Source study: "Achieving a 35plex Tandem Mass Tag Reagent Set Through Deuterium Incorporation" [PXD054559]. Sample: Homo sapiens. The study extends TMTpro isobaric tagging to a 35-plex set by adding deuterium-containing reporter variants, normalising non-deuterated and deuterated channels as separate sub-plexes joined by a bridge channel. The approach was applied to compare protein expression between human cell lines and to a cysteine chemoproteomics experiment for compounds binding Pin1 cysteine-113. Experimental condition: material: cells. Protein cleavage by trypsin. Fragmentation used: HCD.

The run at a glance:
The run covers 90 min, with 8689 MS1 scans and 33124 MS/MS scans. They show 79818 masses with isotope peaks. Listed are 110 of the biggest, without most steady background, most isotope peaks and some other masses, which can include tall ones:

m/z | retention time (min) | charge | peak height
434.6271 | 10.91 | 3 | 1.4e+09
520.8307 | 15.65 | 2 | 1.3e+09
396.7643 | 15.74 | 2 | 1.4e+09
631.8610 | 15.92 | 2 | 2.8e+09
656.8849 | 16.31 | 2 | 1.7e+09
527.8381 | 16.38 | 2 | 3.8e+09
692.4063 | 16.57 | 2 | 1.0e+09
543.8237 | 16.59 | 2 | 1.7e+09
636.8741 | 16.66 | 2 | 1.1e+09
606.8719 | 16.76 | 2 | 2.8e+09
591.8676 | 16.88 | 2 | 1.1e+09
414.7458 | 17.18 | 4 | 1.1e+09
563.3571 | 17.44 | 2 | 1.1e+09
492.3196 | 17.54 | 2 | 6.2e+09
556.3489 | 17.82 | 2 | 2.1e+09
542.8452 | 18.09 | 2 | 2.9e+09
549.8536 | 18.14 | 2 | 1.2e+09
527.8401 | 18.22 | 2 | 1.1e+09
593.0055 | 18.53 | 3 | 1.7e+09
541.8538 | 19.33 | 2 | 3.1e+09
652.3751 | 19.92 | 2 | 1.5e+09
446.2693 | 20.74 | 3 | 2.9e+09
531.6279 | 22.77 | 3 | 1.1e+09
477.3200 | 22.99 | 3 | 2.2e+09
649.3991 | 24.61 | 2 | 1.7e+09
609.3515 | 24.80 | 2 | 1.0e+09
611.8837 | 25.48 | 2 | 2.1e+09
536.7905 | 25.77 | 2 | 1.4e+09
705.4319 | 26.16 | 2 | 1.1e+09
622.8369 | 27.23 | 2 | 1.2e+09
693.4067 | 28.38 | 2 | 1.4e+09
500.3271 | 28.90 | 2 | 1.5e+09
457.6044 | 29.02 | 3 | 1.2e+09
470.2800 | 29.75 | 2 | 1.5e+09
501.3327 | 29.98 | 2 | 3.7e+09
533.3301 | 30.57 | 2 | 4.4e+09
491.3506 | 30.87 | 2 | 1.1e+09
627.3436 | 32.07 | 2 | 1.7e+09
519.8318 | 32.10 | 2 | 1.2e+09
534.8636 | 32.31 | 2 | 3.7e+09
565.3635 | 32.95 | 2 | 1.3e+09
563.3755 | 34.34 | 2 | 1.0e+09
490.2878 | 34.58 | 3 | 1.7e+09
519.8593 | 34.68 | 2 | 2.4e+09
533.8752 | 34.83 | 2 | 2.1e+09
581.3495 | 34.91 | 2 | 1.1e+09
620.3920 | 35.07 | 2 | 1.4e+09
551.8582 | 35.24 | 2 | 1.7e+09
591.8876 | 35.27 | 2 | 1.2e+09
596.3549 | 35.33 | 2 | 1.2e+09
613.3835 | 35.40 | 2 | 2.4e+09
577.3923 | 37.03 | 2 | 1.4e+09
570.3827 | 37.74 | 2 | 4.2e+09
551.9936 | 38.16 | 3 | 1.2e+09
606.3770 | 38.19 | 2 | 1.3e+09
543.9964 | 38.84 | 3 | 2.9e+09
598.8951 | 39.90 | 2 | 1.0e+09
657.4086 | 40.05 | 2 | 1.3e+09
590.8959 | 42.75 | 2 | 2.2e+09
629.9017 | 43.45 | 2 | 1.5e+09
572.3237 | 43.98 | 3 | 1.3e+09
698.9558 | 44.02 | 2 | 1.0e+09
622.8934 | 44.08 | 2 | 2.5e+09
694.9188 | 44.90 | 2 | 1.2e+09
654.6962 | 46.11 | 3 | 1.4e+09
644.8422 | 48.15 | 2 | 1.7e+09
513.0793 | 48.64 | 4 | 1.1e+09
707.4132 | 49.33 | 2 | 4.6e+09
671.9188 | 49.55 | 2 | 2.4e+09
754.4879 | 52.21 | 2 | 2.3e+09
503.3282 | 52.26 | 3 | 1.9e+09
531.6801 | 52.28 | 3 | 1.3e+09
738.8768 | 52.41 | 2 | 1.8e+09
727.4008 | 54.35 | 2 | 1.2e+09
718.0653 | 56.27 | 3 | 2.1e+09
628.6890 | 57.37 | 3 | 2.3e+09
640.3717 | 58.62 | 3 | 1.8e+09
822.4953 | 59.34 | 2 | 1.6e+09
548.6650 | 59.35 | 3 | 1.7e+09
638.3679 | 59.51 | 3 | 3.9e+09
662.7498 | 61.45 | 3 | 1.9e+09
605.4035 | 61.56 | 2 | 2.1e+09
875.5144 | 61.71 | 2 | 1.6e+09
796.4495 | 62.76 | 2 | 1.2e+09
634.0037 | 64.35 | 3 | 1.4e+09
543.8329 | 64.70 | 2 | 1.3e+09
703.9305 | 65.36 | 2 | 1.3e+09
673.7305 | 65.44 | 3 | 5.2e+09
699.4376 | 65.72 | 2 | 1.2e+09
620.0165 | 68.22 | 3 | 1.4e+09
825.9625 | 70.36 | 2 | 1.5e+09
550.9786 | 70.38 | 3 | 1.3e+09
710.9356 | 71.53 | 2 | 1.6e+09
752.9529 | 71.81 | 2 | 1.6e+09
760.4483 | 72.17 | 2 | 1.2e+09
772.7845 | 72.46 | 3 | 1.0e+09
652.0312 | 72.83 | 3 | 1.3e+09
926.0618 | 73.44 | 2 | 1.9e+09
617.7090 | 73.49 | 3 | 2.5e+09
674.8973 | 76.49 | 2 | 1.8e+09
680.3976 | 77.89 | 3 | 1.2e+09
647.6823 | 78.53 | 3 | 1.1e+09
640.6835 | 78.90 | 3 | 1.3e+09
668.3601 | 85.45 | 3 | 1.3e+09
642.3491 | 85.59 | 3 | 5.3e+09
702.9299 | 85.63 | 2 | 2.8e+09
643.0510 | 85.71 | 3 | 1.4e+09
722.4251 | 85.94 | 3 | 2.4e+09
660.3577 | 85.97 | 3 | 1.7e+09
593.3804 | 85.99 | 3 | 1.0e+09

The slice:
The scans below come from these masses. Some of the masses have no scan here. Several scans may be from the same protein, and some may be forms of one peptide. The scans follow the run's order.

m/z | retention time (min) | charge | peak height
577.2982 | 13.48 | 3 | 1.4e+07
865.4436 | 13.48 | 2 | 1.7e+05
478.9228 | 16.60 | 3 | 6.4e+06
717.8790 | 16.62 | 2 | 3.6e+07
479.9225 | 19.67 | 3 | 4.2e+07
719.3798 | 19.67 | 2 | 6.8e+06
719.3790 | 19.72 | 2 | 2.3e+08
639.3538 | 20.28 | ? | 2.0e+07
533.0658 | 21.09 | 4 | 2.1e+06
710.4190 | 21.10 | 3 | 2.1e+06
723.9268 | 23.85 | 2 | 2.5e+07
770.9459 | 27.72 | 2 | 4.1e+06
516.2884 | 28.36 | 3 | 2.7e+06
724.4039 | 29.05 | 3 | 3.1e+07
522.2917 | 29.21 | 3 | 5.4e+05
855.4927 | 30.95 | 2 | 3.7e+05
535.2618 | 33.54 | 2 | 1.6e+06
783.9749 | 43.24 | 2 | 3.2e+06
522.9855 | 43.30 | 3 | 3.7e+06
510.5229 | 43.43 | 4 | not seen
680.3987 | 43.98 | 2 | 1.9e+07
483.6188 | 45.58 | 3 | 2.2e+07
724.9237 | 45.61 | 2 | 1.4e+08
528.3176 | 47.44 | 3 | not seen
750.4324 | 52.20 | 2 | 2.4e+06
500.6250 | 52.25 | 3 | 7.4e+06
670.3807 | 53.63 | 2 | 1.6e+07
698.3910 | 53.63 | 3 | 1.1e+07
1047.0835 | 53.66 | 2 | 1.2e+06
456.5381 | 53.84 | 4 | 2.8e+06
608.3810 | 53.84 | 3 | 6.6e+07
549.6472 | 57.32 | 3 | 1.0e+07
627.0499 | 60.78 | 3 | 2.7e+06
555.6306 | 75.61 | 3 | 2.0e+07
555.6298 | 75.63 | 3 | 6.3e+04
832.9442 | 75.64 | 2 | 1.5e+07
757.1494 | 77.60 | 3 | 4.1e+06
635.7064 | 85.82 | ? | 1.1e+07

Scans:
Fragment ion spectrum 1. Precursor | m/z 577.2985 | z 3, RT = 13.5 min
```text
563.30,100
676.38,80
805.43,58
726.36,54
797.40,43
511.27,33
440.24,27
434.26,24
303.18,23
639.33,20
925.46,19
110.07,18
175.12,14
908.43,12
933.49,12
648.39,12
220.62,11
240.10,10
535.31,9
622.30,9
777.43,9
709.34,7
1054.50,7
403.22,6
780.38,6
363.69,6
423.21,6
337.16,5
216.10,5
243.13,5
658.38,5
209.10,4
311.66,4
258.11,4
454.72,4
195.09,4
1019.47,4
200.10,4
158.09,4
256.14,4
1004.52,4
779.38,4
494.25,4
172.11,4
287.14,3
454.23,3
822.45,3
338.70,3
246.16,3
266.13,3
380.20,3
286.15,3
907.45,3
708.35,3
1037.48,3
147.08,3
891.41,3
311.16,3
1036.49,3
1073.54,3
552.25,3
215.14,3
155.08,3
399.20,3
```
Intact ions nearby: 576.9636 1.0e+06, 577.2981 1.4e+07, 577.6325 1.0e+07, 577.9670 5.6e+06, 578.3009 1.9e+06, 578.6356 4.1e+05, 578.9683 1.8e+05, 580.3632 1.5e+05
Assignments: 175.12 = y1+ +R | 246.16 = y2+ +A | 303.18 = y3+ +G | 440.24 = y4+ +H | 220.62 = y4++ | 511.27 = y5+ +A | 256.14 = y5++ | 639.33 = y6+ +Q | 726.36 = y7+ +S | 363.69 = y7++ | 797.40 = y8+ +A | 399.20 = y8++ | 925.46 = y9+ +Q | 1054.50 = y10+ +E | 434.26 = b1+ +[TMTpro]-E | 563.30 = b2+ +E | 676.38 = b3+ +L | 805.43 = b4+ +E | 933.49 = b5+ +Q | 1004.52 = b6+ +A | 158.09 = y1-NH3+ | 286.15 = y3-NH3+ | 423.21 = y4-NH3+ | 494.25 = y5-NH3+ | 622.30 = y6-NH3+ | 311.66 = y6-NH3++ | 708.35 = y7-H2O+ | 709.34 = y7-NH3+ | 779.38 = y8-H2O+ | 780.38 = y8-NH3+ | 907.45 = y9-H2O+ | 908.43 = y9-NH3+ | 454.23 = y9-H2O++ | 454.72 = y9-NH3++ | 1036.49 = y10-H2O+ | 1037.48 = y10-NH3+ | 658.38 = b3-H2O+ | 1073.54 = b7-H2O+ | 535.31 = a2+ | 648.39 = a3+ | 777.43 = a4+ | 172.11 = int QA-CO | 195.09 = int HG | 200.10 = int QA | 209.10 = int AH | 215.14 = int EL-CO | 216.10 = int SQ | 240.10 = int EQ-H2O | 243.13 = int EL | 258.11 = int EQ | 266.13 = int AHG | 287.14 = int QAS | 337.16 = int QAH | 110.07 = immonium H
Sequence: [TMTpro]-EELEQASQAHGAR - 0.99

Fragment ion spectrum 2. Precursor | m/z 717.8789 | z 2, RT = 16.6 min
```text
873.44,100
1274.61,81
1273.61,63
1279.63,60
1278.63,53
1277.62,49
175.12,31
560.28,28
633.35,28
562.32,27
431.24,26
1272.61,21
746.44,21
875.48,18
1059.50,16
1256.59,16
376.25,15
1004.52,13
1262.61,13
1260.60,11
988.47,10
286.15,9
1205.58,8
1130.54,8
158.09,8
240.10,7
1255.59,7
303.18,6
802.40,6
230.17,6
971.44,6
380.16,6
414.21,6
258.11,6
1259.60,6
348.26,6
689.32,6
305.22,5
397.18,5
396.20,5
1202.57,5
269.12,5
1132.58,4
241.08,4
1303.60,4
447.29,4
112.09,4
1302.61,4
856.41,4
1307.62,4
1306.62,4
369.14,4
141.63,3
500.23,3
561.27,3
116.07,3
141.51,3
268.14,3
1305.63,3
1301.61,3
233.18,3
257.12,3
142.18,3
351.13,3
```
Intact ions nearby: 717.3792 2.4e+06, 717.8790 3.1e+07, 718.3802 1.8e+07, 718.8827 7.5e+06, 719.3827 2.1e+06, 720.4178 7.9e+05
Assignments: 175.12 = y1+ +R | 303.18 = y2+ +Q | 431.24 = y3+ +Q | 560.28 = y4+ +E | 689.32 = y5+ +E | 802.40 = y6+ +L | 873.44 = y7+ +A | 988.47 = y8+ +D | 1059.50 = y9+ +A | 376.25 = b1+ +[TMTpro]-A | 447.29 = b2+ +A | 562.32 = b3+ +D | 633.35 = b4+ +A | 746.44 = b5+ +L | 875.48 = b6+ +E | 1004.52 = b7+ +E | 1132.58 = b8+ +Q | 158.09 = y1-NH3+ | 286.15 = y2-NH3+ | 414.21 = y3-NH3+ | 856.41 = y7-NH3+ | 971.44 = y8-NH3+ | 348.26 = a1+ | 240.10 = int EQ-H2O | 257.12 = int QQ | 258.11 = int EQ | 500.23 = int LEEQ | 112.09 = immonium R-NH3 | 305.22 = whole tag
Sequence: [TMTpro]-AADALEEQQR - 0.99

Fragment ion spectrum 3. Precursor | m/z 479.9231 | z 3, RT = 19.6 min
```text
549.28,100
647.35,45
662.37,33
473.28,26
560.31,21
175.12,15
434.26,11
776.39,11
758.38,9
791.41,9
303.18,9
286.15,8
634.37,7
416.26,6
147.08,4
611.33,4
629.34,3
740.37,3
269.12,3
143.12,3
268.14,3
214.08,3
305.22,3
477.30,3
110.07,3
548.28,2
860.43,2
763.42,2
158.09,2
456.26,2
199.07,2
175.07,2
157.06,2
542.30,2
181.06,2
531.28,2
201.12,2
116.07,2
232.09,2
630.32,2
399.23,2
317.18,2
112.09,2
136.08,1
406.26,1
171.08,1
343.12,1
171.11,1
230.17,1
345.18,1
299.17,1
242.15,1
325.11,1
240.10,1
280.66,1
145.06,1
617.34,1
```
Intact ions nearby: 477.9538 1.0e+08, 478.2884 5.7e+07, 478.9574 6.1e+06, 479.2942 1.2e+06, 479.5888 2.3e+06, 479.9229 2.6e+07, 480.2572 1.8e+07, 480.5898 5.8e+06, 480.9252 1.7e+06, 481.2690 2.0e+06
Assignments: 175.12 = y1+ +R | 303.18 = y2+ +Q | 416.26 = y3+ +L | 473.28 = y4+ +G | 560.31 = y5+ +S | 280.66 = y5++ | 647.35 = y6+ +S | 776.39 = y7+ +E | 434.26 = b1+ +[TMTpro]-E | 549.28 = b2+ +D | 662.37 = b3+ +L | 791.41 = b4+ +E | 158.09 = y1-NH3+ | 286.15 = y2-NH3+ | 399.23 = y3-NH3+ | 456.26 = y4-NH3+ | 542.30 = y5-H2O+ | 629.34 = y6-H2O+ | 630.32 = y6-NH3+ | 758.38 = y7-H2O+ | 531.28 = b2-H2O+ | 860.43 = b5-H2O+ | 406.26 = a1+ | 634.37 = a3+ | 763.42 = a4+ | 143.12 = int GL-CO | 145.06 = int SG | 147.08 = int SS-CO | 157.06 = int SS-H2O | 171.11 = int GL | 175.07 = int SS | 214.08 = int SSG-H2O | 232.09 = int SSG | 242.15 = int LQ | 299.17 = int GLQ | 345.18 = int SSGL | 112.09 = immonium R-NH3 | 305.22 = whole tag
Sequence: [TMTpro]-EDLESSGLQR - 0.99

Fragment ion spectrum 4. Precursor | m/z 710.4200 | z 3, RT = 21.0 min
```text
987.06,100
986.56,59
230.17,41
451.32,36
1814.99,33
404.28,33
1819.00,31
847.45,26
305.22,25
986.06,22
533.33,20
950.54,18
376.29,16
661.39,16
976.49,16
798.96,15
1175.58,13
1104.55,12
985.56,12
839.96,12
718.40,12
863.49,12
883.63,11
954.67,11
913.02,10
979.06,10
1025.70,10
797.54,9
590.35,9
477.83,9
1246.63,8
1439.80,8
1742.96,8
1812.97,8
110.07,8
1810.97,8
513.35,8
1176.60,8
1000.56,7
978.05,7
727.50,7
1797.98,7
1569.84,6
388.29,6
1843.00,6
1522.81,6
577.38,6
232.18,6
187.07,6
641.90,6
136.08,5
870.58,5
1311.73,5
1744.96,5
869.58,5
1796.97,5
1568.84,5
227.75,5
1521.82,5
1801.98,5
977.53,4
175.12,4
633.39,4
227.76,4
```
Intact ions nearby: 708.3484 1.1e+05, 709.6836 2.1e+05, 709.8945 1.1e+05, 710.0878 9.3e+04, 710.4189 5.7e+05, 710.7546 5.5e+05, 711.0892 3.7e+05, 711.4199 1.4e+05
Assignments: 451.32 = y1+ +K[TMTpro] | 883.63 = y2+ +K[TMTpro] | 954.67 = y3+ +A | 477.83 = y3++ | 1025.70 = y4+ +A | 513.35 = y4++ | 577.38 = y5++ +Q | 641.90 = y6++ +E | 798.96 = y10++ | 863.49 = y11++ +E | 404.28 = b1+ +[TMTpro]-V | 533.33 = b2+ +E | 590.35 = b3+ +G | 661.39 = b4+ +A | 718.40 = b5+ +G | 847.45 = b6+ +E | 976.49 = b7+ +E | 1104.55 = b8+ +Q | 1175.58 = b9+ +A | 1246.63 = b10+ +A | 839.96 = b11++ +K[TMTpro] | 633.39 = y6-NH3++ | 376.29 = a1+ | 305.22 = whole tag
Sequence: [TMTpro]-VEGAGEEQAAK[TMTpro]K[TMTpro] - 0.99

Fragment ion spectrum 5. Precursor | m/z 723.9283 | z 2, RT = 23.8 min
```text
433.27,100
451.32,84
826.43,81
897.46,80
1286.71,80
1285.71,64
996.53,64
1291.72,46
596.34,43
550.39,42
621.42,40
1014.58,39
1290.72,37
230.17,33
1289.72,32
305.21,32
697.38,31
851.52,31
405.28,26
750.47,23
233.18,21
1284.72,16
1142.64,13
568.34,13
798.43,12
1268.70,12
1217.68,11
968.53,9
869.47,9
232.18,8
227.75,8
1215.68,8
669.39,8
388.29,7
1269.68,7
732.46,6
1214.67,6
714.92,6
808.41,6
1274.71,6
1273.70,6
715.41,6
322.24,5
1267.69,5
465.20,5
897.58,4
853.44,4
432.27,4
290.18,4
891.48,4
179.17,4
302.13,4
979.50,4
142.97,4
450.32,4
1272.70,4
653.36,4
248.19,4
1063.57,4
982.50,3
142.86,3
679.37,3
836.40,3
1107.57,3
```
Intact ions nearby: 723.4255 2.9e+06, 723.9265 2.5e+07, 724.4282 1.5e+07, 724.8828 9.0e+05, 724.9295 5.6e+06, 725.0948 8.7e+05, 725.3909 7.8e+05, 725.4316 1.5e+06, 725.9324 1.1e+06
Assignments: 451.32 = y1+ +K[TMTpro] | 550.39 = y2+ +V | 621.42 = y3+ +A | 750.47 = y4+ +E | 851.52 = y5+ +T | 1014.58 = y6+ +Y | 433.27 = b1+ +[TMTpro]-Q | 596.34 = b2+ +Y | 697.38 = b3+ +T | 826.43 = b4+ +E | 897.46 = b5+ +A | 996.53 = b6+ +V | 732.46 = y4-H2O+ | 679.37 = b3-H2O+ | 808.41 = b4-H2O+ | 979.50 = b6-NH3+ | 405.28 = a1+ | 568.34 = a2+ | 669.39 = a3+ | 798.43 = a4+ | 869.47 = a5+ | 968.53 = a6+ | 714.92 = p-H2O++ | 715.41 = p-NH3++ | 302.13 = int TEA | 465.20 = int YTEA | 305.21 = whole tag
Sequence: [TMTpro]-QYTEAVK[TMTpro] - 0.99

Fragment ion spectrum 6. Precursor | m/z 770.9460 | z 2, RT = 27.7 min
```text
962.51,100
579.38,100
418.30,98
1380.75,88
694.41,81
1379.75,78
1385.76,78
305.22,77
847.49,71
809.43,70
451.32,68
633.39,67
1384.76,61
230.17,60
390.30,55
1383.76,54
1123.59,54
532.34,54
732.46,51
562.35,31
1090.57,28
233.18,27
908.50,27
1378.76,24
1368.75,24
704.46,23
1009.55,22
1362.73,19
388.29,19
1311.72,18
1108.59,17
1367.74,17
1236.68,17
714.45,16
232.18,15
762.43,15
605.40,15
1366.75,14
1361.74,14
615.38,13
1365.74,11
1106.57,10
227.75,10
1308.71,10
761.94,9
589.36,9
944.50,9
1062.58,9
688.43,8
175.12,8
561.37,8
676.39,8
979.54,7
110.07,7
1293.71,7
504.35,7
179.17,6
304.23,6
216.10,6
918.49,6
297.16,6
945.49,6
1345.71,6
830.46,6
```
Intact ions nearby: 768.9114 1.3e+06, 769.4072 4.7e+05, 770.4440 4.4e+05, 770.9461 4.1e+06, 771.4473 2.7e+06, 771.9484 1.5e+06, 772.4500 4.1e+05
Assignments: 451.32 = y1+ +K[TMTpro] | 579.38 = y2+ +Q | 694.41 = y3+ +D | 809.43 = y4+ +D | 908.50 = y5+ +V | 1009.55 = y6+ +T | 1123.59 = y7+ +N | 418.30 = b1+ +[TMTpro]-L | 532.34 = b2+ +N | 633.39 = b3+ +T | 732.46 = b4+ +V | 847.49 = b5+ +D | 962.51 = b6+ +D | 1090.57 = b7+ +Q | 561.37 = y2-H2O+ | 562.35 = y2-NH3+ | 676.39 = y3-H2O+ | 1106.57 = y7-NH3+ | 615.38 = b3-H2O+ | 714.45 = b4-H2O+ | 830.46 = b5-NH3+ | 944.50 = b6-H2O+ | 945.49 = b6-NH3+ | 390.30 = a1+ | 504.35 = a2+ | 605.40 = a3+ | 704.46 = a4+ | 1062.58 = a7+ | 761.94 = p-H2O++ | 762.43 = p-NH3++ | 216.10 = int NT | 305.22 = whole tag
Sequence: [TMTpro]-LNTVDDQK[TMTpro] - 0.99

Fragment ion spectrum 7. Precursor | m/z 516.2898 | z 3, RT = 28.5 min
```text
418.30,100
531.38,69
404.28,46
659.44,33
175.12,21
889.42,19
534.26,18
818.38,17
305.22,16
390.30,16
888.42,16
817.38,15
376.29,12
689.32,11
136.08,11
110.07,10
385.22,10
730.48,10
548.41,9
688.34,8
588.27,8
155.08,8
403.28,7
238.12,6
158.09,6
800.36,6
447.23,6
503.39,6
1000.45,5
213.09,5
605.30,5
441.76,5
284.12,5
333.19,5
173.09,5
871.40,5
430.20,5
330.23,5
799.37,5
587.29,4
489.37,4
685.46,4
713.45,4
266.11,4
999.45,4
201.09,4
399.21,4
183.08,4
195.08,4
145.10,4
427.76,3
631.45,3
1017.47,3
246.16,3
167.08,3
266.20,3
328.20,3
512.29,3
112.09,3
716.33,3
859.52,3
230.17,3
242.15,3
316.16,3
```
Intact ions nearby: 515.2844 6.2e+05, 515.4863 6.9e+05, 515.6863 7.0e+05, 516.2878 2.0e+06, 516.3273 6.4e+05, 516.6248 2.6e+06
Assignments: 175.12 = y1+ +R | 246.16 = y2+ +A | 333.19 = y3+ +S | 447.23 = y4+ +N | 534.26 = y5+ +S | 605.30 = y6+ +A | 688.34 = y7+ +T[Dehydrated] | 817.38 = y8+ +E | 888.42 = y9+ +A | 418.30 = b1+ +[TMTpro]-L | 531.38 = b2+ +L | 659.44 = b3+ +Q | 730.48 = b4+ +A | 859.52 = b5+ +E | 158.09 = y1-NH3+ | 316.16 = y3-NH3+ | 430.20 = y4-NH3+ | 587.29 = y6-H2O+ | 588.27 = y6-NH3+ | 799.37 = y8-H2O+ | 999.45 = y10-NH3+ | 713.45 = b4-NH3+ | 390.30 = a1+ | 503.39 = a2+ | 631.45 = a3+ | 155.08 = int T[Dehydrated]A | 173.09 = int AE-CO | 183.08 = int AE-H2O | 195.08 = int ET[Dehydrated]-H2O | 201.09 = int AE | 213.09 = int ET[Dehydrated] | 242.15 = int LQ | 266.11 = int AET[Dehydrated]-H2O | 284.12 = int AET[Dehydrated] | 112.09 = immonium R-NH3 | 305.22 = whole tag
Sequence: [TMTpro]-LLQAET[Dehydrated]ASNSAR - 0.90

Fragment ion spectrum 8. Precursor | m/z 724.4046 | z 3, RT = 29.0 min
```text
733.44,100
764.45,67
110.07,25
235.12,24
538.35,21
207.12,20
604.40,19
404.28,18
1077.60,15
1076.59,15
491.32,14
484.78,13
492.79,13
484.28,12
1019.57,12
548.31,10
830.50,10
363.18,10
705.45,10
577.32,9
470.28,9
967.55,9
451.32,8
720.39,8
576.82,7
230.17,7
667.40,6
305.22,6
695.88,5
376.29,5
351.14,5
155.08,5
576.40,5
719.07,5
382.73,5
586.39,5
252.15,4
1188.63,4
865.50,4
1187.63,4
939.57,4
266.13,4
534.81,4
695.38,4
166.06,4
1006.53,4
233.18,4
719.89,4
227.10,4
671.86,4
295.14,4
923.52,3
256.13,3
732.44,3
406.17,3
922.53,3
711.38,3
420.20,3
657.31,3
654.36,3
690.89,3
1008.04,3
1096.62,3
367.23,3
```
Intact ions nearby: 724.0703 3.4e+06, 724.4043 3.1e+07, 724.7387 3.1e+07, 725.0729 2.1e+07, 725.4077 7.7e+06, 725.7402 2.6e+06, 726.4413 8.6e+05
Assignments: 451.32 = y1+ +K[TMTpro] | 538.35 = y2+ +S | 667.40 = y3+ +E | 764.45 = y4+ +P | 382.73 = y4++ | 865.50 = y5+ +T | 922.53 = y6+ +G | 1019.57 = y7+ +P | 1076.59 = y8+ +G | 719.89 = y11++ +PHQ | 404.28 = b1+ +[TMTpro]-V | 491.32 = b2+ +S | 604.40 = b3+ +L | 733.44 = b4+ +E | 830.50 = b5+ +P | 967.55 = b6+ +H | 484.28 = b6++ | 548.31 = b7++ +Q | 576.82 = b8++ +G | 1187.63 = y9-NH3+ | 711.38 = y11-NH3++ | 586.39 = b3-H2O+ | 1077.60 = b7-H2O+ | 695.38 = b11-H2O++ | 695.88 = b11-NH3++ | 376.29 = a1+ | 576.40 = a3+ | 705.45 = a4+ | 939.57 = a6+ | 155.08 = int GP | 207.12 = int PH-CO | 227.10 = int EP | 235.12 = int PH | 256.13 = int PGT | 266.13 = int HQ | 363.18 = int PHQ | 420.20 = int PHQG | 110.07 = immonium H | 305.22 = whole tag | 484.78 = b6++ M+1 | 577.32 = b8++ M+1 | 923.52 = y6+ M+1 | 1188.63 = y9-NH3+ M+1
Sequence: [TMTpro]-VSLEPHQGPGTPESK[TMTpro] - 0.99

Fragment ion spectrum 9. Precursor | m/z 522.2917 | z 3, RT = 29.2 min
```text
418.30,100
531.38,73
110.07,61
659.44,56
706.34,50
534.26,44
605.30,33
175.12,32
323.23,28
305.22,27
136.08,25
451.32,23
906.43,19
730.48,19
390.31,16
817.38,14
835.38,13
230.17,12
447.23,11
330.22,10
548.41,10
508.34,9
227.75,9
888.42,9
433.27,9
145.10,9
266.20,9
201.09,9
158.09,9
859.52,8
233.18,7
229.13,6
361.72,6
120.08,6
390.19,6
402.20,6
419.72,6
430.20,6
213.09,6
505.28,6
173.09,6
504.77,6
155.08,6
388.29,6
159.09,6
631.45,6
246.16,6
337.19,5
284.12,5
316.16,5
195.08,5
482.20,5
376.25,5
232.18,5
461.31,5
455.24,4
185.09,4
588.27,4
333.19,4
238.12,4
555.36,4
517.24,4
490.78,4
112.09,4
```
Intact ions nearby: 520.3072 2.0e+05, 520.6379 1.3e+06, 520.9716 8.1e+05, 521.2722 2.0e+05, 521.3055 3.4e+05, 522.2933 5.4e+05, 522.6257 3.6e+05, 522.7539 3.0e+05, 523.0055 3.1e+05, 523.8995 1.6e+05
Relative to scan 7, this peptide measures about 18.01 Da heavier. The peaks in common include that scan's b4+, b5+, y1+, y2+, y3+, y4+, y5+ and y6+. Shifted by that mass: that scan's y7+ to 706.34, y8+ to 835.38, y9+ to 906.43.
Assignments: 175.12 = y1+ +R | 246.16 = y2+ +A | 333.19 = y3+ +S | 447.23 = y4+ +N | 534.26 = y5+ +S | 605.30 = y6+ +A | 706.34 = y7+ +T | 835.38 = y8+ +E | 906.43 = y9+ +A | 418.30 = b1+ +[TMTpro]-L | 531.38 = b2+ +L | 659.44 = b3+ +Q | 730.48 = b4+ +A | 859.52 = b5+ +E | 158.09 = y1-NH3+ | 229.13 = y2-NH3+ | 316.16 = y3-NH3+ | 430.20 = y4-NH3+ | 517.24 = y5-NH3+ | 588.27 = y6-NH3+ | 817.38 = y8-H2O+ | 888.42 = y9-H2O+ | 390.31 = a1+ | 631.45 = a3+ | 145.10 = int TA-CO | 155.08 = int TA-H2O | 173.09 = int TA | 201.09 = int AE | 112.09 = immonium R-NH3 | 305.22 = whole tag
Sequence: [TMTpro]-LLQAETASNSAR - 0.99

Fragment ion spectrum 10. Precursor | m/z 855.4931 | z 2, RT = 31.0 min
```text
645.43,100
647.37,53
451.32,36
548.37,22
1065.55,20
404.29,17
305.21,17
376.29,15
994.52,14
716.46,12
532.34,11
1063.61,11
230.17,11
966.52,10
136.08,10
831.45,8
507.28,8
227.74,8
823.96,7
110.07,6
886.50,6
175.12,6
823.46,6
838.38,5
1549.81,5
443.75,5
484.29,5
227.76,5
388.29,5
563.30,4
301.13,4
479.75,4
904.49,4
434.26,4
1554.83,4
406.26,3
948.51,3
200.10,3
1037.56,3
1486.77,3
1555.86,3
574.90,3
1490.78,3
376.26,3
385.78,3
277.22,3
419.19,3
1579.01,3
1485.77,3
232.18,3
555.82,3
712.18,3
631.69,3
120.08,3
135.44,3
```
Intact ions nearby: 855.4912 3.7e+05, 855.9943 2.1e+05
Assignments: 451.32 = y1+ +K[TMTpro] | 548.37 = y2+ +P | 645.43 = y3+ +P | 716.46 = y4+ +A | 1063.61 = y7+ +PSY | 404.29 = b1+ +[TMTpro]-V | 532.34 = b2+ +Q | 647.37 = b3+ +D | 831.45 = b5+ +PS | 994.52 = b6+ +Y | 1065.55 = b7+ +A | 376.29 = a1+ | 966.52 = a6+ | 1037.56 = a7+ | 419.19 = int PSYA | 136.08 = immonium Y | 305.21 = whole tag
Sequence: [TMTpro]-VQDPSYAPPK[TMTpro] - 0.99

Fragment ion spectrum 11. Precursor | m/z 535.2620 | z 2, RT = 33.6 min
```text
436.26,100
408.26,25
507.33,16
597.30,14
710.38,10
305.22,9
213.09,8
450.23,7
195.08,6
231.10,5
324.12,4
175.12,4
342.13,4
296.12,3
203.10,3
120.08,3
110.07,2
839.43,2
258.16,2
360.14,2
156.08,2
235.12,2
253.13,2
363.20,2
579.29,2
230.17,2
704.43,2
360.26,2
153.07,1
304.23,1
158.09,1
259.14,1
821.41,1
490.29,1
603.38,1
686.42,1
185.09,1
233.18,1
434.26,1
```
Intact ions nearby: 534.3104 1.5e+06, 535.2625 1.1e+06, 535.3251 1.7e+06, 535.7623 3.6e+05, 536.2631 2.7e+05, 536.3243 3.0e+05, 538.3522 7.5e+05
Assignments: 175.12 = y1+ +R | 363.20 = y3+ +ST | 450.23 = y4+ +S | 597.30 = y5+ +F | 710.38 = y6+ +L | 839.43 = y7+ +E | 231.10 = b2+ +[Acetyl]-ST | 360.14 = b3+ +E | 158.09 = y1-NH3+ | 258.16 = y2-H2O+ | 259.14 = y2-NH3+ | 579.29 = y5-H2O+ | 821.41 = y7-H2O+ | 213.09 = b2-H2O+ | 342.13 = b3-H2O+ | 203.10 = a2+ | 120.08 = immonium F
Sequence: [Acetyl]-STELFSSTR - 0.99

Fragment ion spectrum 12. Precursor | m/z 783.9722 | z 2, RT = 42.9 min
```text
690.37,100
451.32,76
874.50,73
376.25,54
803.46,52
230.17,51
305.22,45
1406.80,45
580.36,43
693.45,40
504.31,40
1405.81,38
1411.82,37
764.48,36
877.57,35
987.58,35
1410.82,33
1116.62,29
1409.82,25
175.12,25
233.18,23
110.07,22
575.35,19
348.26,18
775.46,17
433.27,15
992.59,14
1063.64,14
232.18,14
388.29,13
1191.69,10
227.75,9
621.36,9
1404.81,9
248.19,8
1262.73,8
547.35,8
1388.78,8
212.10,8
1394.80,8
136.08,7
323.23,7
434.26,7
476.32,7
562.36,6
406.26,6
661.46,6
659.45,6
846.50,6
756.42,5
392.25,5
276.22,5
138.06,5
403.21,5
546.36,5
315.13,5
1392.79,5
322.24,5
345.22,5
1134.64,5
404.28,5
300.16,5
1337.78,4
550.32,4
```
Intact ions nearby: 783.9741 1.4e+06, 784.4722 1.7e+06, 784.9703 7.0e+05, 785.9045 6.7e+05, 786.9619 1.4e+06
Assignments: 451.32 = y1+ +K[TMTpro] | 580.36 = y2+ +E | 693.45 = y3+ +L | 764.48 = y4+ +A | 877.57 = y5+ +L | 992.59 = y6+ +D | 1063.64 = y7+ +A | 1191.69 = y8+ +Q | 376.25 = b1+ +[TMTpro]-A | 504.31 = b2+ +Q | 575.35 = b3+ +A | 690.37 = b4+ +D | 803.46 = b5+ +L | 874.50 = b6+ +A | 987.58 = b7+ +L | 1116.62 = b8+ +E | 562.36 = y2-H2O+ | 348.26 = a1+ | 476.32 = a2+ | 547.35 = a3+ | 846.50 = a6+ | 775.46 = p-NH3++ | 300.16 = int ADL | 315.13 = int QAD | 305.22 = whole tag
Sequence: [TMTpro]-AQADLALEK[TMTpro] - 0.99

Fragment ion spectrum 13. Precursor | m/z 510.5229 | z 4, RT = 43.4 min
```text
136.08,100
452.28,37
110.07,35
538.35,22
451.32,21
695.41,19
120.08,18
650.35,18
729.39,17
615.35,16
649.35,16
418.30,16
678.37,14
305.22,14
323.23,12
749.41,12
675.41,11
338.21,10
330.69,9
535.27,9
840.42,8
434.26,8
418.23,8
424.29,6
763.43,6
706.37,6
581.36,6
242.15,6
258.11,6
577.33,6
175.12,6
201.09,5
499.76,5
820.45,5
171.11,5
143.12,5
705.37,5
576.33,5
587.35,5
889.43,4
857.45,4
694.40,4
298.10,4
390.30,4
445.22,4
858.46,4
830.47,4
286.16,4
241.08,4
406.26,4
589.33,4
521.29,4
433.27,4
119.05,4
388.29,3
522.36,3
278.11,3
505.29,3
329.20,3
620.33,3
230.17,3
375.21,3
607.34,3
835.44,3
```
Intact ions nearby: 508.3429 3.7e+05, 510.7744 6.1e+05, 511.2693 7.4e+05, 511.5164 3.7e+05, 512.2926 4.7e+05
Assignments: 451.32 = y1+ +K[TMTpro] | 538.35 = y2+ +S | 675.41 = y3+ +H | 338.21 = y3++ | 835.44 = y4+ +C[Carbamidomethyl] | 418.23 = y4++ | 499.76 = y5++ +Y | 535.27 = y6++ +A | 620.33 = y8++ +GL | 452.28 = b1+ +[TMTpro]-F | 615.35 = b2+ +Y | 729.39 = b3+ +N | 857.45 = b5+ +AG | 329.20 = y3-H2O++ | 840.42 = b5-NH3+ | 424.29 = a1+ | 587.35 = a2+ | 143.12 = int GL-CO | 171.11 = int GL | 242.15 = int AGL | 278.11 = int YN | 298.10 = int C[Carbamidomethyl]H | 110.07 = immonium H | 120.08 = immonium F | 136.08 = immonium Y | 305.22 = whole tag
Sequence: [TMTpro]-FYNAGLAYC[Carbamidomethyl]HSK[TMTpro] - 0.99

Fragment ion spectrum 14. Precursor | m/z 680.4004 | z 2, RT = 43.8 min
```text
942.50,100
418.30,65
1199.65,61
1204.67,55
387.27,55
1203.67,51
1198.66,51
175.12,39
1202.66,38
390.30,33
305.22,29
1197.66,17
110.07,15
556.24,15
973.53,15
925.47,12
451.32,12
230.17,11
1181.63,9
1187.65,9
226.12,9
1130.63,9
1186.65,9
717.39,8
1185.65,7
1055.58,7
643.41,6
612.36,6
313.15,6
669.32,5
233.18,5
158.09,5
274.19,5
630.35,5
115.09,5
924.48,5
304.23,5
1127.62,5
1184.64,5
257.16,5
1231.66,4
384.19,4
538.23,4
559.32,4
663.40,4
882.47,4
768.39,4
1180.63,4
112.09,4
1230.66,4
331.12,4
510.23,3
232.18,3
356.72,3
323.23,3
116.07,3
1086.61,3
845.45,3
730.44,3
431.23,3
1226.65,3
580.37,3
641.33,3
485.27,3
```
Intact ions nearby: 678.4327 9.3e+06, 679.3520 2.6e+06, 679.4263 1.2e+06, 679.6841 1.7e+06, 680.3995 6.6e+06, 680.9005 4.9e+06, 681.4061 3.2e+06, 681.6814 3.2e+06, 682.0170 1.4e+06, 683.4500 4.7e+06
Assignments: 175.12 = y1+ +R | 274.19 = y2+ +V | 387.27 = y3+ +L | 559.32 = y5+ +GD | 630.35 = y6+ +A | 717.39 = y7+ +S | 845.45 = y8+ +Q | 942.50 = y9+ +P | 418.30 = b1+ +[TMTpro]-L | 643.41 = b3+ +PQ | 730.44 = b4+ +S | 973.53 = b7+ +AGD | 1086.61 = b8+ +L | 158.09 = y1-NH3+ | 257.16 = y2-NH3+ | 485.27 = y4-NH3+ | 924.48 = y9-H2O+ | 925.47 = y9-NH3+ | 390.30 = a1+ | 226.12 = int PQ | 313.15 = int PQS | 331.12 = int SAGD | 384.19 = int PQSA | 556.24 = int PQSAGD | 112.09 = immonium R-NH3 | 305.22 = whole tag
Sequence: [TMTpro]-LPQSAGDLVR - 0.99

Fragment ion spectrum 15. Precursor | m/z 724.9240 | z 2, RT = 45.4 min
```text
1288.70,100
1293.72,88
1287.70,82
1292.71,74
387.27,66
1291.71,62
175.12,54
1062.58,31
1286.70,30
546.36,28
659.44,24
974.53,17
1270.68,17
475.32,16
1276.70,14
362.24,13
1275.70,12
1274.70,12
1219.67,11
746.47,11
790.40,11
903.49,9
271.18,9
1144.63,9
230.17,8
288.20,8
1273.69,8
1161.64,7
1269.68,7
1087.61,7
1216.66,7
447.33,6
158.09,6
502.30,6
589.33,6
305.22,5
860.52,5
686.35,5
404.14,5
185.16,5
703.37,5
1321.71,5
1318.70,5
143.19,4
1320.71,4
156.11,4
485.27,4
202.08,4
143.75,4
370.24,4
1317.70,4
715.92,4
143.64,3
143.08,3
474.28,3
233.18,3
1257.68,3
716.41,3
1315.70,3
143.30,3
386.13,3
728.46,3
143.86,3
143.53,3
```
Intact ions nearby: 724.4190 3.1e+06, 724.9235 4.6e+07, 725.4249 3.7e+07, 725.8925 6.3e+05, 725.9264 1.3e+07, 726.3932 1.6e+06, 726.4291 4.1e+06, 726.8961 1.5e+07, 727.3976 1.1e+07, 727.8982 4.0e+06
Assignments: 175.12 = y1+ +R | 288.20 = y2+ +I | 387.27 = y3+ +V | 502.30 = y4+ +D | 589.33 = y5+ +S | 703.37 = y6+ +N | 790.40 = y7+ +S | 903.49 = y8+ +L | 974.53 = y9+ +A | 1087.61 = y10+ +L | 362.24 = b1+ +[TMTpro]-G | 475.32 = b2+ +L | 546.36 = b3+ +A | 659.44 = b4+ +L | 746.47 = b5+ +S | 860.52 = b6+ +N | 1062.58 = b8+ +SD | 1161.64 = b9+ +V | 158.09 = y1-NH3+ | 271.18 = y2-NH3+ | 370.24 = y3-NH3+ | 485.27 = y4-NH3+ | 686.35 = y6-NH3+ | 728.46 = b5-H2O+ | 1144.63 = b9-NH3+ | 447.33 = a2+ | 715.92 = p-H2O++ | 716.41 = p-NH3++ | 404.14 = int SNSD | 305.22 = whole tag
Sequence: [TMTpro]-GLALSNSDVIR - 0.99

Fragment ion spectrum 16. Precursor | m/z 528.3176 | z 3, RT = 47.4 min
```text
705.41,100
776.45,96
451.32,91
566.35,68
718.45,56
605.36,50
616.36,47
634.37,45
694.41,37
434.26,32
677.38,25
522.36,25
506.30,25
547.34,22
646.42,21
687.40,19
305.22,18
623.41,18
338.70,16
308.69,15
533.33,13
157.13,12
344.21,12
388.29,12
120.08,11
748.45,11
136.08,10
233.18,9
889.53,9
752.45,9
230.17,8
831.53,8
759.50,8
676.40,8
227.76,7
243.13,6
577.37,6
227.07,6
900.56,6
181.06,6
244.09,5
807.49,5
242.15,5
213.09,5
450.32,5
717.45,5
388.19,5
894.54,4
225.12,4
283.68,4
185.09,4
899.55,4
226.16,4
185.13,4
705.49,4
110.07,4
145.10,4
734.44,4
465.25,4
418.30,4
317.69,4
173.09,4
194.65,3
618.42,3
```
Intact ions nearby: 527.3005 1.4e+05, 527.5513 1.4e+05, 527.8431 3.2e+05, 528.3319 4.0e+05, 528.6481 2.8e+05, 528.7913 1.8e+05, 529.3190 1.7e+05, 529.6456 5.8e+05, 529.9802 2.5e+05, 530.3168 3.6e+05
Assignments: 451.32 = y1+ +K[TMTpro] | 226.16 = y1++ | 566.35 = y2+ +D | 283.68 = y2++ | 694.41 = y3+ +Q | 807.49 = y4+ +L | 434.26 = b1+ +[TMTpro]-E | 547.34 = b2+ +L | 634.37 = b3+ +S | 705.41 = b4+ +A | 776.45 = b5+ +A | 889.53 = b6+ +L | 676.40 = y3-H2O+ | 677.38 = y3-NH3+ | 338.70 = y3-H2O++ | 616.36 = b3-H2O+ | 687.40 = b4-H2O+ | 748.45 = a5+ | 157.13 = int AL-CO | 185.13 = int AL | 242.15 = int LQ | 244.09 = int QD | 305.22 = whole tag
Sequence: [TMTpro]-ELSAALQDK[TMTpro] - 0.99

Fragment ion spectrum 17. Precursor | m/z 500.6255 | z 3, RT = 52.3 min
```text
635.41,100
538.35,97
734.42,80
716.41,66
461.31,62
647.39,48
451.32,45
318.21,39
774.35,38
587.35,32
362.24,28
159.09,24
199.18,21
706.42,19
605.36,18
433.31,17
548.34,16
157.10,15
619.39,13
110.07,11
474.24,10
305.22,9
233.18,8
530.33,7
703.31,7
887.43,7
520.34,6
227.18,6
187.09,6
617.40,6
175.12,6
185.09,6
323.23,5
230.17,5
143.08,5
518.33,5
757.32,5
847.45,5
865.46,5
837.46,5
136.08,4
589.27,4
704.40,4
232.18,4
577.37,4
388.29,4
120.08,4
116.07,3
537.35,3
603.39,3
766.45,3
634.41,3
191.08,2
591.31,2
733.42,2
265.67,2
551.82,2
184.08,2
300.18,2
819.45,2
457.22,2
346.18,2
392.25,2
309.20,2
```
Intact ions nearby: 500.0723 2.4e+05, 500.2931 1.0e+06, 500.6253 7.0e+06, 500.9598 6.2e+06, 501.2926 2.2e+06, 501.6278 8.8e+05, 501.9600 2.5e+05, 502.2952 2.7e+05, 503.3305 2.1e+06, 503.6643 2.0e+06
Assignments: 451.32 = y1+ +K[TMTpro] | 538.35 = y2+ +S | 635.41 = y3+ +P | 318.21 = y3++ | 766.45 = y4+ +M | 362.24 = b1+ +[TMTpro]-G | 461.31 = b2+ +V | 647.39 = b3+ +W | 734.42 = b4+ +S | 865.46 = b5+ +M | 520.34 = y2-H2O+ | 617.40 = y3-H2O+ | 309.20 = y3-H2O++ | 716.41 = b4-H2O+ | 847.45 = b5-H2O+ | 433.31 = a2+ | 619.39 = a3+ | 706.42 = a4+ | 837.46 = a5+ | 157.10 = int PS-CO | 185.09 = int PS | 159.09 = immonium W | 305.22 = whole tag
Sequence: [TMTpro]-GVWSMPSK[TMTpro] - 0.99

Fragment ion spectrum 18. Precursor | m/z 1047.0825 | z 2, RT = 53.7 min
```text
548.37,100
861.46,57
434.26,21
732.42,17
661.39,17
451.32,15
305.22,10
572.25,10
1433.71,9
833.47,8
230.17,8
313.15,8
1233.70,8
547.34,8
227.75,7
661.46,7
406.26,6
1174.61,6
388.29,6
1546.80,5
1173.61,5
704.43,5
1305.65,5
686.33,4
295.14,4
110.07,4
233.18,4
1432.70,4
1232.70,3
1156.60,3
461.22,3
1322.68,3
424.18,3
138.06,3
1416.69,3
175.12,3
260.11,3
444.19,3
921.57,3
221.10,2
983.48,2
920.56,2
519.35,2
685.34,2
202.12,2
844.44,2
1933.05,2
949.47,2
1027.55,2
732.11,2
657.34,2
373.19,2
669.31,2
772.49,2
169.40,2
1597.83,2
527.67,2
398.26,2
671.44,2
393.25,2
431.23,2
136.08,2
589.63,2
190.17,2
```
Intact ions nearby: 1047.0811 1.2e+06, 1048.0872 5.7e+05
Assignments: 451.32 = y1+ +K[TMTpro] | 548.37 = y2+ +P | 661.46 = y3+ +I | 920.56 = y5+ +MQ | 1232.70 = y8+ +PSQ | 434.26 = b1+ +[TMTpro]-E | 661.39 = b3+ +LN | 732.42 = b4+ +A | 861.46 = b5+ +E | 1173.61 = b8+ +PSQ | 772.49 = y4-NH3+ | 844.44 = b5-NH3+ | 406.26 = a1+ | 519.35 = a2+ | 704.43 = a4+ | 833.47 = a5+ | 260.11 = int QM | 295.14 = int PSQ-H2O | 313.15 = int PSQ | 373.19 = int MQI | 444.19 = int PSQM | 572.25 = int PSQMQ | 685.34 = int PSQMQI | 305.22 = whole tag | 921.57 = y5+ M+1 | 1174.61 = b8+ M+1
Sequence: [TMTpro]-ELNAEPSQMQIPK[TMTpro] - 0.99

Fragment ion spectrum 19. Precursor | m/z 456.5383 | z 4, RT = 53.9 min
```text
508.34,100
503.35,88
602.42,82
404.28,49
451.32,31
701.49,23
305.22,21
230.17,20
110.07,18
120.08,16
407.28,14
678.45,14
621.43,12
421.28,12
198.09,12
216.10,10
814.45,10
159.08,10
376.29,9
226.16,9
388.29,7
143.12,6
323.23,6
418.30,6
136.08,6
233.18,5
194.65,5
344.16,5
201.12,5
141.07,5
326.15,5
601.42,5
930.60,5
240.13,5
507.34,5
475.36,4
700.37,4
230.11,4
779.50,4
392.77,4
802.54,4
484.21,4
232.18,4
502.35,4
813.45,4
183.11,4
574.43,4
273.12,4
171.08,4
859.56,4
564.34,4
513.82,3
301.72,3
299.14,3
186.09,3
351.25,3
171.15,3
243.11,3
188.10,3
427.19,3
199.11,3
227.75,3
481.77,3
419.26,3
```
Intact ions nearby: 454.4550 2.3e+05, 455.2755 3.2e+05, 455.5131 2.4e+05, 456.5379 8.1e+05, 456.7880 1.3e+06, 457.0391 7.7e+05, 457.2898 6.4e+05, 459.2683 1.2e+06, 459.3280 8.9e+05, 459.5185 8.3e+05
Assignments: 451.32 = y1+ +K[TMTpro] | 226.16 = y1++ | 508.34 = y2+ +G | 621.43 = y3+ +I | 678.45 = y4+ +G | 779.50 = y5+ +T | 404.28 = b1+ +[TMTpro]-V | 503.35 = b2+ +V | 602.42 = b3+ +V | 701.49 = b4+ +V | 802.54 = b5+ +T | 859.56 = b6+ +G | 930.60 = b7+ +A | 376.29 = a1+ | 475.36 = a2+ | 574.43 = a3+ | 141.07 = int TG-H2O | 159.08 = int TG | 183.11 = int VT-H2O | 186.09 = int AN | 188.10 = int NT-CO | 198.09 = int NT-H2O | 201.12 = int VT | 216.10 = int NT | 230.11 = int TGA | 243.11 = int GAN | 273.12 = int NTG | 344.16 = int TGAN | 305.22 = whole tag
Sequence: [TMTpro]-VVVVTGANTGIGK[TMTpro] - 0.99

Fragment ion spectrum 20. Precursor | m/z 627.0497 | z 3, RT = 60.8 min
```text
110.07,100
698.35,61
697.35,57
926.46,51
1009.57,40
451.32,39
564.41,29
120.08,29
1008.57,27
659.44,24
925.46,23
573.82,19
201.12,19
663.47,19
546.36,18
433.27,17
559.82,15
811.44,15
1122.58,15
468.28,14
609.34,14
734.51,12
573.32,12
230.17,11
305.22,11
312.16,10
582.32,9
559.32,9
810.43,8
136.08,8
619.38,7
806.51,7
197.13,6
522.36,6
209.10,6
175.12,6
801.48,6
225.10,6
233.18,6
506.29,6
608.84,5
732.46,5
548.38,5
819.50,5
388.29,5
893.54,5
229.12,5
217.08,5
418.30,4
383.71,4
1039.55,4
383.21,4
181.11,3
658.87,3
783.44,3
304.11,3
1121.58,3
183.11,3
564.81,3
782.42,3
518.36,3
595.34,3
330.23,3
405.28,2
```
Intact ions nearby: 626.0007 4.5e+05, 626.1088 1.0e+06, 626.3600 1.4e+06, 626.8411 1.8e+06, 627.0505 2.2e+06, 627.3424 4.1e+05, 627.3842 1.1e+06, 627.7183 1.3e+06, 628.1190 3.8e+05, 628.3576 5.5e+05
Assignments: 451.32 = y1+ +K[TMTpro] | 564.41 = y2+ +L | 663.47 = y3+ +V | 734.51 = y4+ +A | 433.27 = b1+ +[TMTpro]-Q | 546.36 = b2+ +L | 659.44 = b3+ +L | 806.51 = b4+ +F | 893.54 = b5+ +S | 1008.57 = b6+ +D | 573.32 = b7++ +H | 608.84 = b8++ +A | 405.28 = a1+ | 518.36 = a2+ | 110.07 = immonium H | 120.08 = immonium F | 305.22 = whole tag
Sequence: [TMTpro]-QLLFSDHAVLK[TMTpro] - 0.99

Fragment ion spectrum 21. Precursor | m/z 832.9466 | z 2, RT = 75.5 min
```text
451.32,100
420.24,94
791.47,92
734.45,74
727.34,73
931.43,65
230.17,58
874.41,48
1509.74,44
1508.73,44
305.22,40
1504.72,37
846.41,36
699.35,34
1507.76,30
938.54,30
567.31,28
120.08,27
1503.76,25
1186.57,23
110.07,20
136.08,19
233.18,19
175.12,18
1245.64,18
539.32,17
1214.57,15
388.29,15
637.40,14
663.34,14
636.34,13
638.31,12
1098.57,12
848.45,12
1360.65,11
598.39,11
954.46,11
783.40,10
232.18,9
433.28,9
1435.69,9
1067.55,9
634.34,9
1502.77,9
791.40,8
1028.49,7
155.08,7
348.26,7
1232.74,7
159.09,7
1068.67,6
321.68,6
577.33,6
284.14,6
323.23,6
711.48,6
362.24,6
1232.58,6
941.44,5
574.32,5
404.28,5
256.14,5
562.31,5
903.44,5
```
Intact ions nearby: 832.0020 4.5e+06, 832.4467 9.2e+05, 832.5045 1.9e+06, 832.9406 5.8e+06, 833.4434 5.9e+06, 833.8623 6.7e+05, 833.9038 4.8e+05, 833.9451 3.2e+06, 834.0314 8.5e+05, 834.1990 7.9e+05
Assignments: 451.32 = y1+ +K[TMTpro] | 637.40 = y2+ +W | 734.45 = y3+ +P | 791.47 = y4+ +G | 938.54 = y5+ +F | 1098.57 = y6+ +C[Carbamidomethyl] | 1245.64 = y7+ +F | 420.24 = b1+ +[TMTpro]-D | 567.31 = b2+ +F | 727.34 = b3+ +C[Carbamidomethyl] | 874.41 = b4+ +F | 931.43 = b5+ +G | 1028.49 = b6+ +P | 1214.57 = b7+ +W | 539.32 = a2+ | 699.35 = a3+ | 846.41 = a4+ | 903.44 = a5+ | 1186.57 = a7+ | 155.08 = int GP | 256.14 = int PW-CO | 284.14 = int PW | 120.08 = immonium F | 159.09 = immonium W | 305.22 = whole tag
Sequence: [TMTpro]-DFC[Carbamidomethyl]FGPWK[TMTpro] - 0.99

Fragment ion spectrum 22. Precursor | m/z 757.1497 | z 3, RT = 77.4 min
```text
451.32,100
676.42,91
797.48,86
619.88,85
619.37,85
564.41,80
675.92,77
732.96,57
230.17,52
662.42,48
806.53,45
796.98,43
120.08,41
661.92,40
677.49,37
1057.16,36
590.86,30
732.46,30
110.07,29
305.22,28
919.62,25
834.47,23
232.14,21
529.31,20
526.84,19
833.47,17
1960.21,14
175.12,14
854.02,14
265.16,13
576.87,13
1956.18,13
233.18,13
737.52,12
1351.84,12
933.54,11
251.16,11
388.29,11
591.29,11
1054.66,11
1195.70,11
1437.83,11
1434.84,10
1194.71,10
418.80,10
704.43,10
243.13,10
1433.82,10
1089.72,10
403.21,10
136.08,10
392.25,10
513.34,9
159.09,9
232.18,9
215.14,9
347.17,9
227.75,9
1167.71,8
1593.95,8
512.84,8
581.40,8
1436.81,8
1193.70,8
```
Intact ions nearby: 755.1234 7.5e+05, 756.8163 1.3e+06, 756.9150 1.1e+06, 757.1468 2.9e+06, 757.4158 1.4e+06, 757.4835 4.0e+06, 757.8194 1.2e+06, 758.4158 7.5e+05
Assignments: 451.32 = y1+ +K[TMTpro] | 564.41 = y2+ +L | 677.49 = y3+ +I | 806.53 = y4+ +E | 919.62 = y5+ +I | 1089.72 = y7+ +GL | 737.52 = b1+ +[TMTpro]-K[TMTpro] | 418.80 = b2++ +V | 526.84 = b4++ +SE | 590.86 = b5++ +Q | 619.37 = b6++ +G | 675.92 = b7++ +L | 732.46 = b8++ +I | 796.98 = b9++ +E | 305.22 = whole tag | 619.88 = b6++ M+1 | 676.42 = b7++ M+1
Sequence: [TMTpro]-K[TMTpro]VSEQGLIEILK[TMTpro] - 0.99

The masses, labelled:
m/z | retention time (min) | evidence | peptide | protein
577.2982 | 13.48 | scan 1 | [TMTpro]-EELEQASQAHGAR | NUMA1
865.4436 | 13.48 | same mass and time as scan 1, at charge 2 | [TMTpro]-EELEQASQAHGAR | NUMA1
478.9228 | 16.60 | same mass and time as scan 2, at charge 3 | [TMTpro]-AADALEEQQR | NUMA1
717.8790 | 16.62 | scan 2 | [TMTpro]-AADALEEQQR | NUMA1
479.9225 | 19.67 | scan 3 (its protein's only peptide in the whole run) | [TMTpro]-EDLESSGLQR | JPT1 (rests on one peptide)
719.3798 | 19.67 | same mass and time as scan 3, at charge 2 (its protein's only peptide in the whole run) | [TMTpro]-EDLESSGLQR | JPT1 (rests on one peptide)
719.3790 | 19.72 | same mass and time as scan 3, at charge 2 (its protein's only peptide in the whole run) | [TMTpro]-EDLESSGLQR | JPT1 (rests on one peptide)
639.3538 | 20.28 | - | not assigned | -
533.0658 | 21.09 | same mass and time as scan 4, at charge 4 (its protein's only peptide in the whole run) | [TMTpro]-VEGAGEEQAAK[TMTpro]K[TMTpro] | NEFL (rests on one peptide)
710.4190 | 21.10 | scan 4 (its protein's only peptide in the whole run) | [TMTpro]-VEGAGEEQAAK[TMTpro]K[TMTpro] | NEFL (rests on one peptide)
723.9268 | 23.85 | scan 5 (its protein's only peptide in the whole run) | [TMTpro]-QYTEAVK[TMTpro] | TOMM34 (rests on one peptide)
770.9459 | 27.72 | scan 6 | [TMTpro]-LNTVDDQK[TMTpro] | PARD3
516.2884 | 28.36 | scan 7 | [TMTpro]-LLQAET[Dehydrated]ASNSAR | NUMA1
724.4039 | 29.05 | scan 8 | [TMTpro]-VSLEPHQGPGTPESK[TMTpro] | NUMA1
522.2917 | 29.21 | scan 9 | [TMTpro]-LLQAETASNSAR | NUMA1
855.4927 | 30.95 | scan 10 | [TMTpro]-VQDPSYAPPK[TMTpro] | PARD3
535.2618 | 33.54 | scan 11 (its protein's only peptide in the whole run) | [Acetyl]-STELFSSTR | CDC25C (rests on one peptide)
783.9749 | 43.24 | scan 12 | [TMTpro]-AQADLALEK[TMTpro] | NUMA1
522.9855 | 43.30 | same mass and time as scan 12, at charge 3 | [TMTpro]-AQADLALEK[TMTpro] | NUMA1
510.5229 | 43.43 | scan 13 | [TMTpro]-FYNAGLAYC[Carbamidomethyl]HSK[TMTpro] | RDH11
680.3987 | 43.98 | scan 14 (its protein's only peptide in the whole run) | [TMTpro]-LPQSAGDLVR | NTAN1 (rests on one peptide)
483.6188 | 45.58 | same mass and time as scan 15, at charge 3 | [TMTpro]-GLALSNSDVIR | UCHL5
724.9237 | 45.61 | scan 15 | [TMTpro]-GLALSNSDVIR | UCHL5
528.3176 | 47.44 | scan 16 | [TMTpro]-ELSAALQDK[TMTpro] | NUMA1
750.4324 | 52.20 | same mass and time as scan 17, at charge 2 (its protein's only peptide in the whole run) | [TMTpro]-GVWSMPSK[TMTpro] | ABHD10 (rests on one peptide)
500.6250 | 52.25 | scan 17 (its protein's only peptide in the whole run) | [TMTpro]-GVWSMPSK[TMTpro] | ABHD10 (rests on one peptide)
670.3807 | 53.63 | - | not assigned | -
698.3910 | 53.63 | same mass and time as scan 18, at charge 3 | [TMTpro]-ELNAEPSQMQIPK[TMTpro] | PARD3
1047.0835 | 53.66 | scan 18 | [TMTpro]-ELNAEPSQMQIPK[TMTpro] | PARD3
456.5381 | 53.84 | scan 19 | [TMTpro]-VVVVTGANTGIGK[TMTpro] | RDH11
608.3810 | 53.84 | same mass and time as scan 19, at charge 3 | [TMTpro]-VVVVTGANTGIGK[TMTpro] | RDH11
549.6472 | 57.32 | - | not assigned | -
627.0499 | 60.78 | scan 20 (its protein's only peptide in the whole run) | [TMTpro]-QLLFSDHAVLK[TMTpro] | VEZT (rests on one peptide)
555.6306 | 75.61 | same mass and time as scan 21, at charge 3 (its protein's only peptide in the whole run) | [TMTpro]-DFC[Carbamidomethyl]FGPWK[TMTpro] | TIPRL (rests on one peptide)
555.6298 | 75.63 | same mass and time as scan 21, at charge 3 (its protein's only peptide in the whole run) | [TMTpro]-DFC[Carbamidomethyl]FGPWK[TMTpro] | TIPRL (rests on one peptide)
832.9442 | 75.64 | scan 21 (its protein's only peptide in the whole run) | [TMTpro]-DFC[Carbamidomethyl]FGPWK[TMTpro] | TIPRL (rests on one peptide)
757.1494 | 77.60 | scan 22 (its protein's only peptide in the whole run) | [TMTpro]-K[TMTpro]VSEQGLIEILK[TMTpro] | PDCD5 (rests on one peptide)
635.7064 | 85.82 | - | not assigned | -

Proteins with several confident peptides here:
- Scans 1, 2, 7, 8, 9, 12 and 16: 6 peptides of Nuclear mitotic apparatus protein 1 (NUMA1, Q14980). These scans cover residues 365-373, 483-495, 725-734, 1016-1024, 1271-1282 and 1990-2004 of its 2115 residues.
- Scans 6, 10 and 18: 3 peptides of Partitioning defective 3 homolog (PARD3, Q8TEW0). These scans cover residues 555-567, 863-870 and 1316-1325 of its 1356 residues.
- Scans 13 and 19: 2 peptides of Retinol dehydrogenase 11 (RDH11, Q8TC12). These scans cover residues 43-55 and 195-206 of its 318 residues.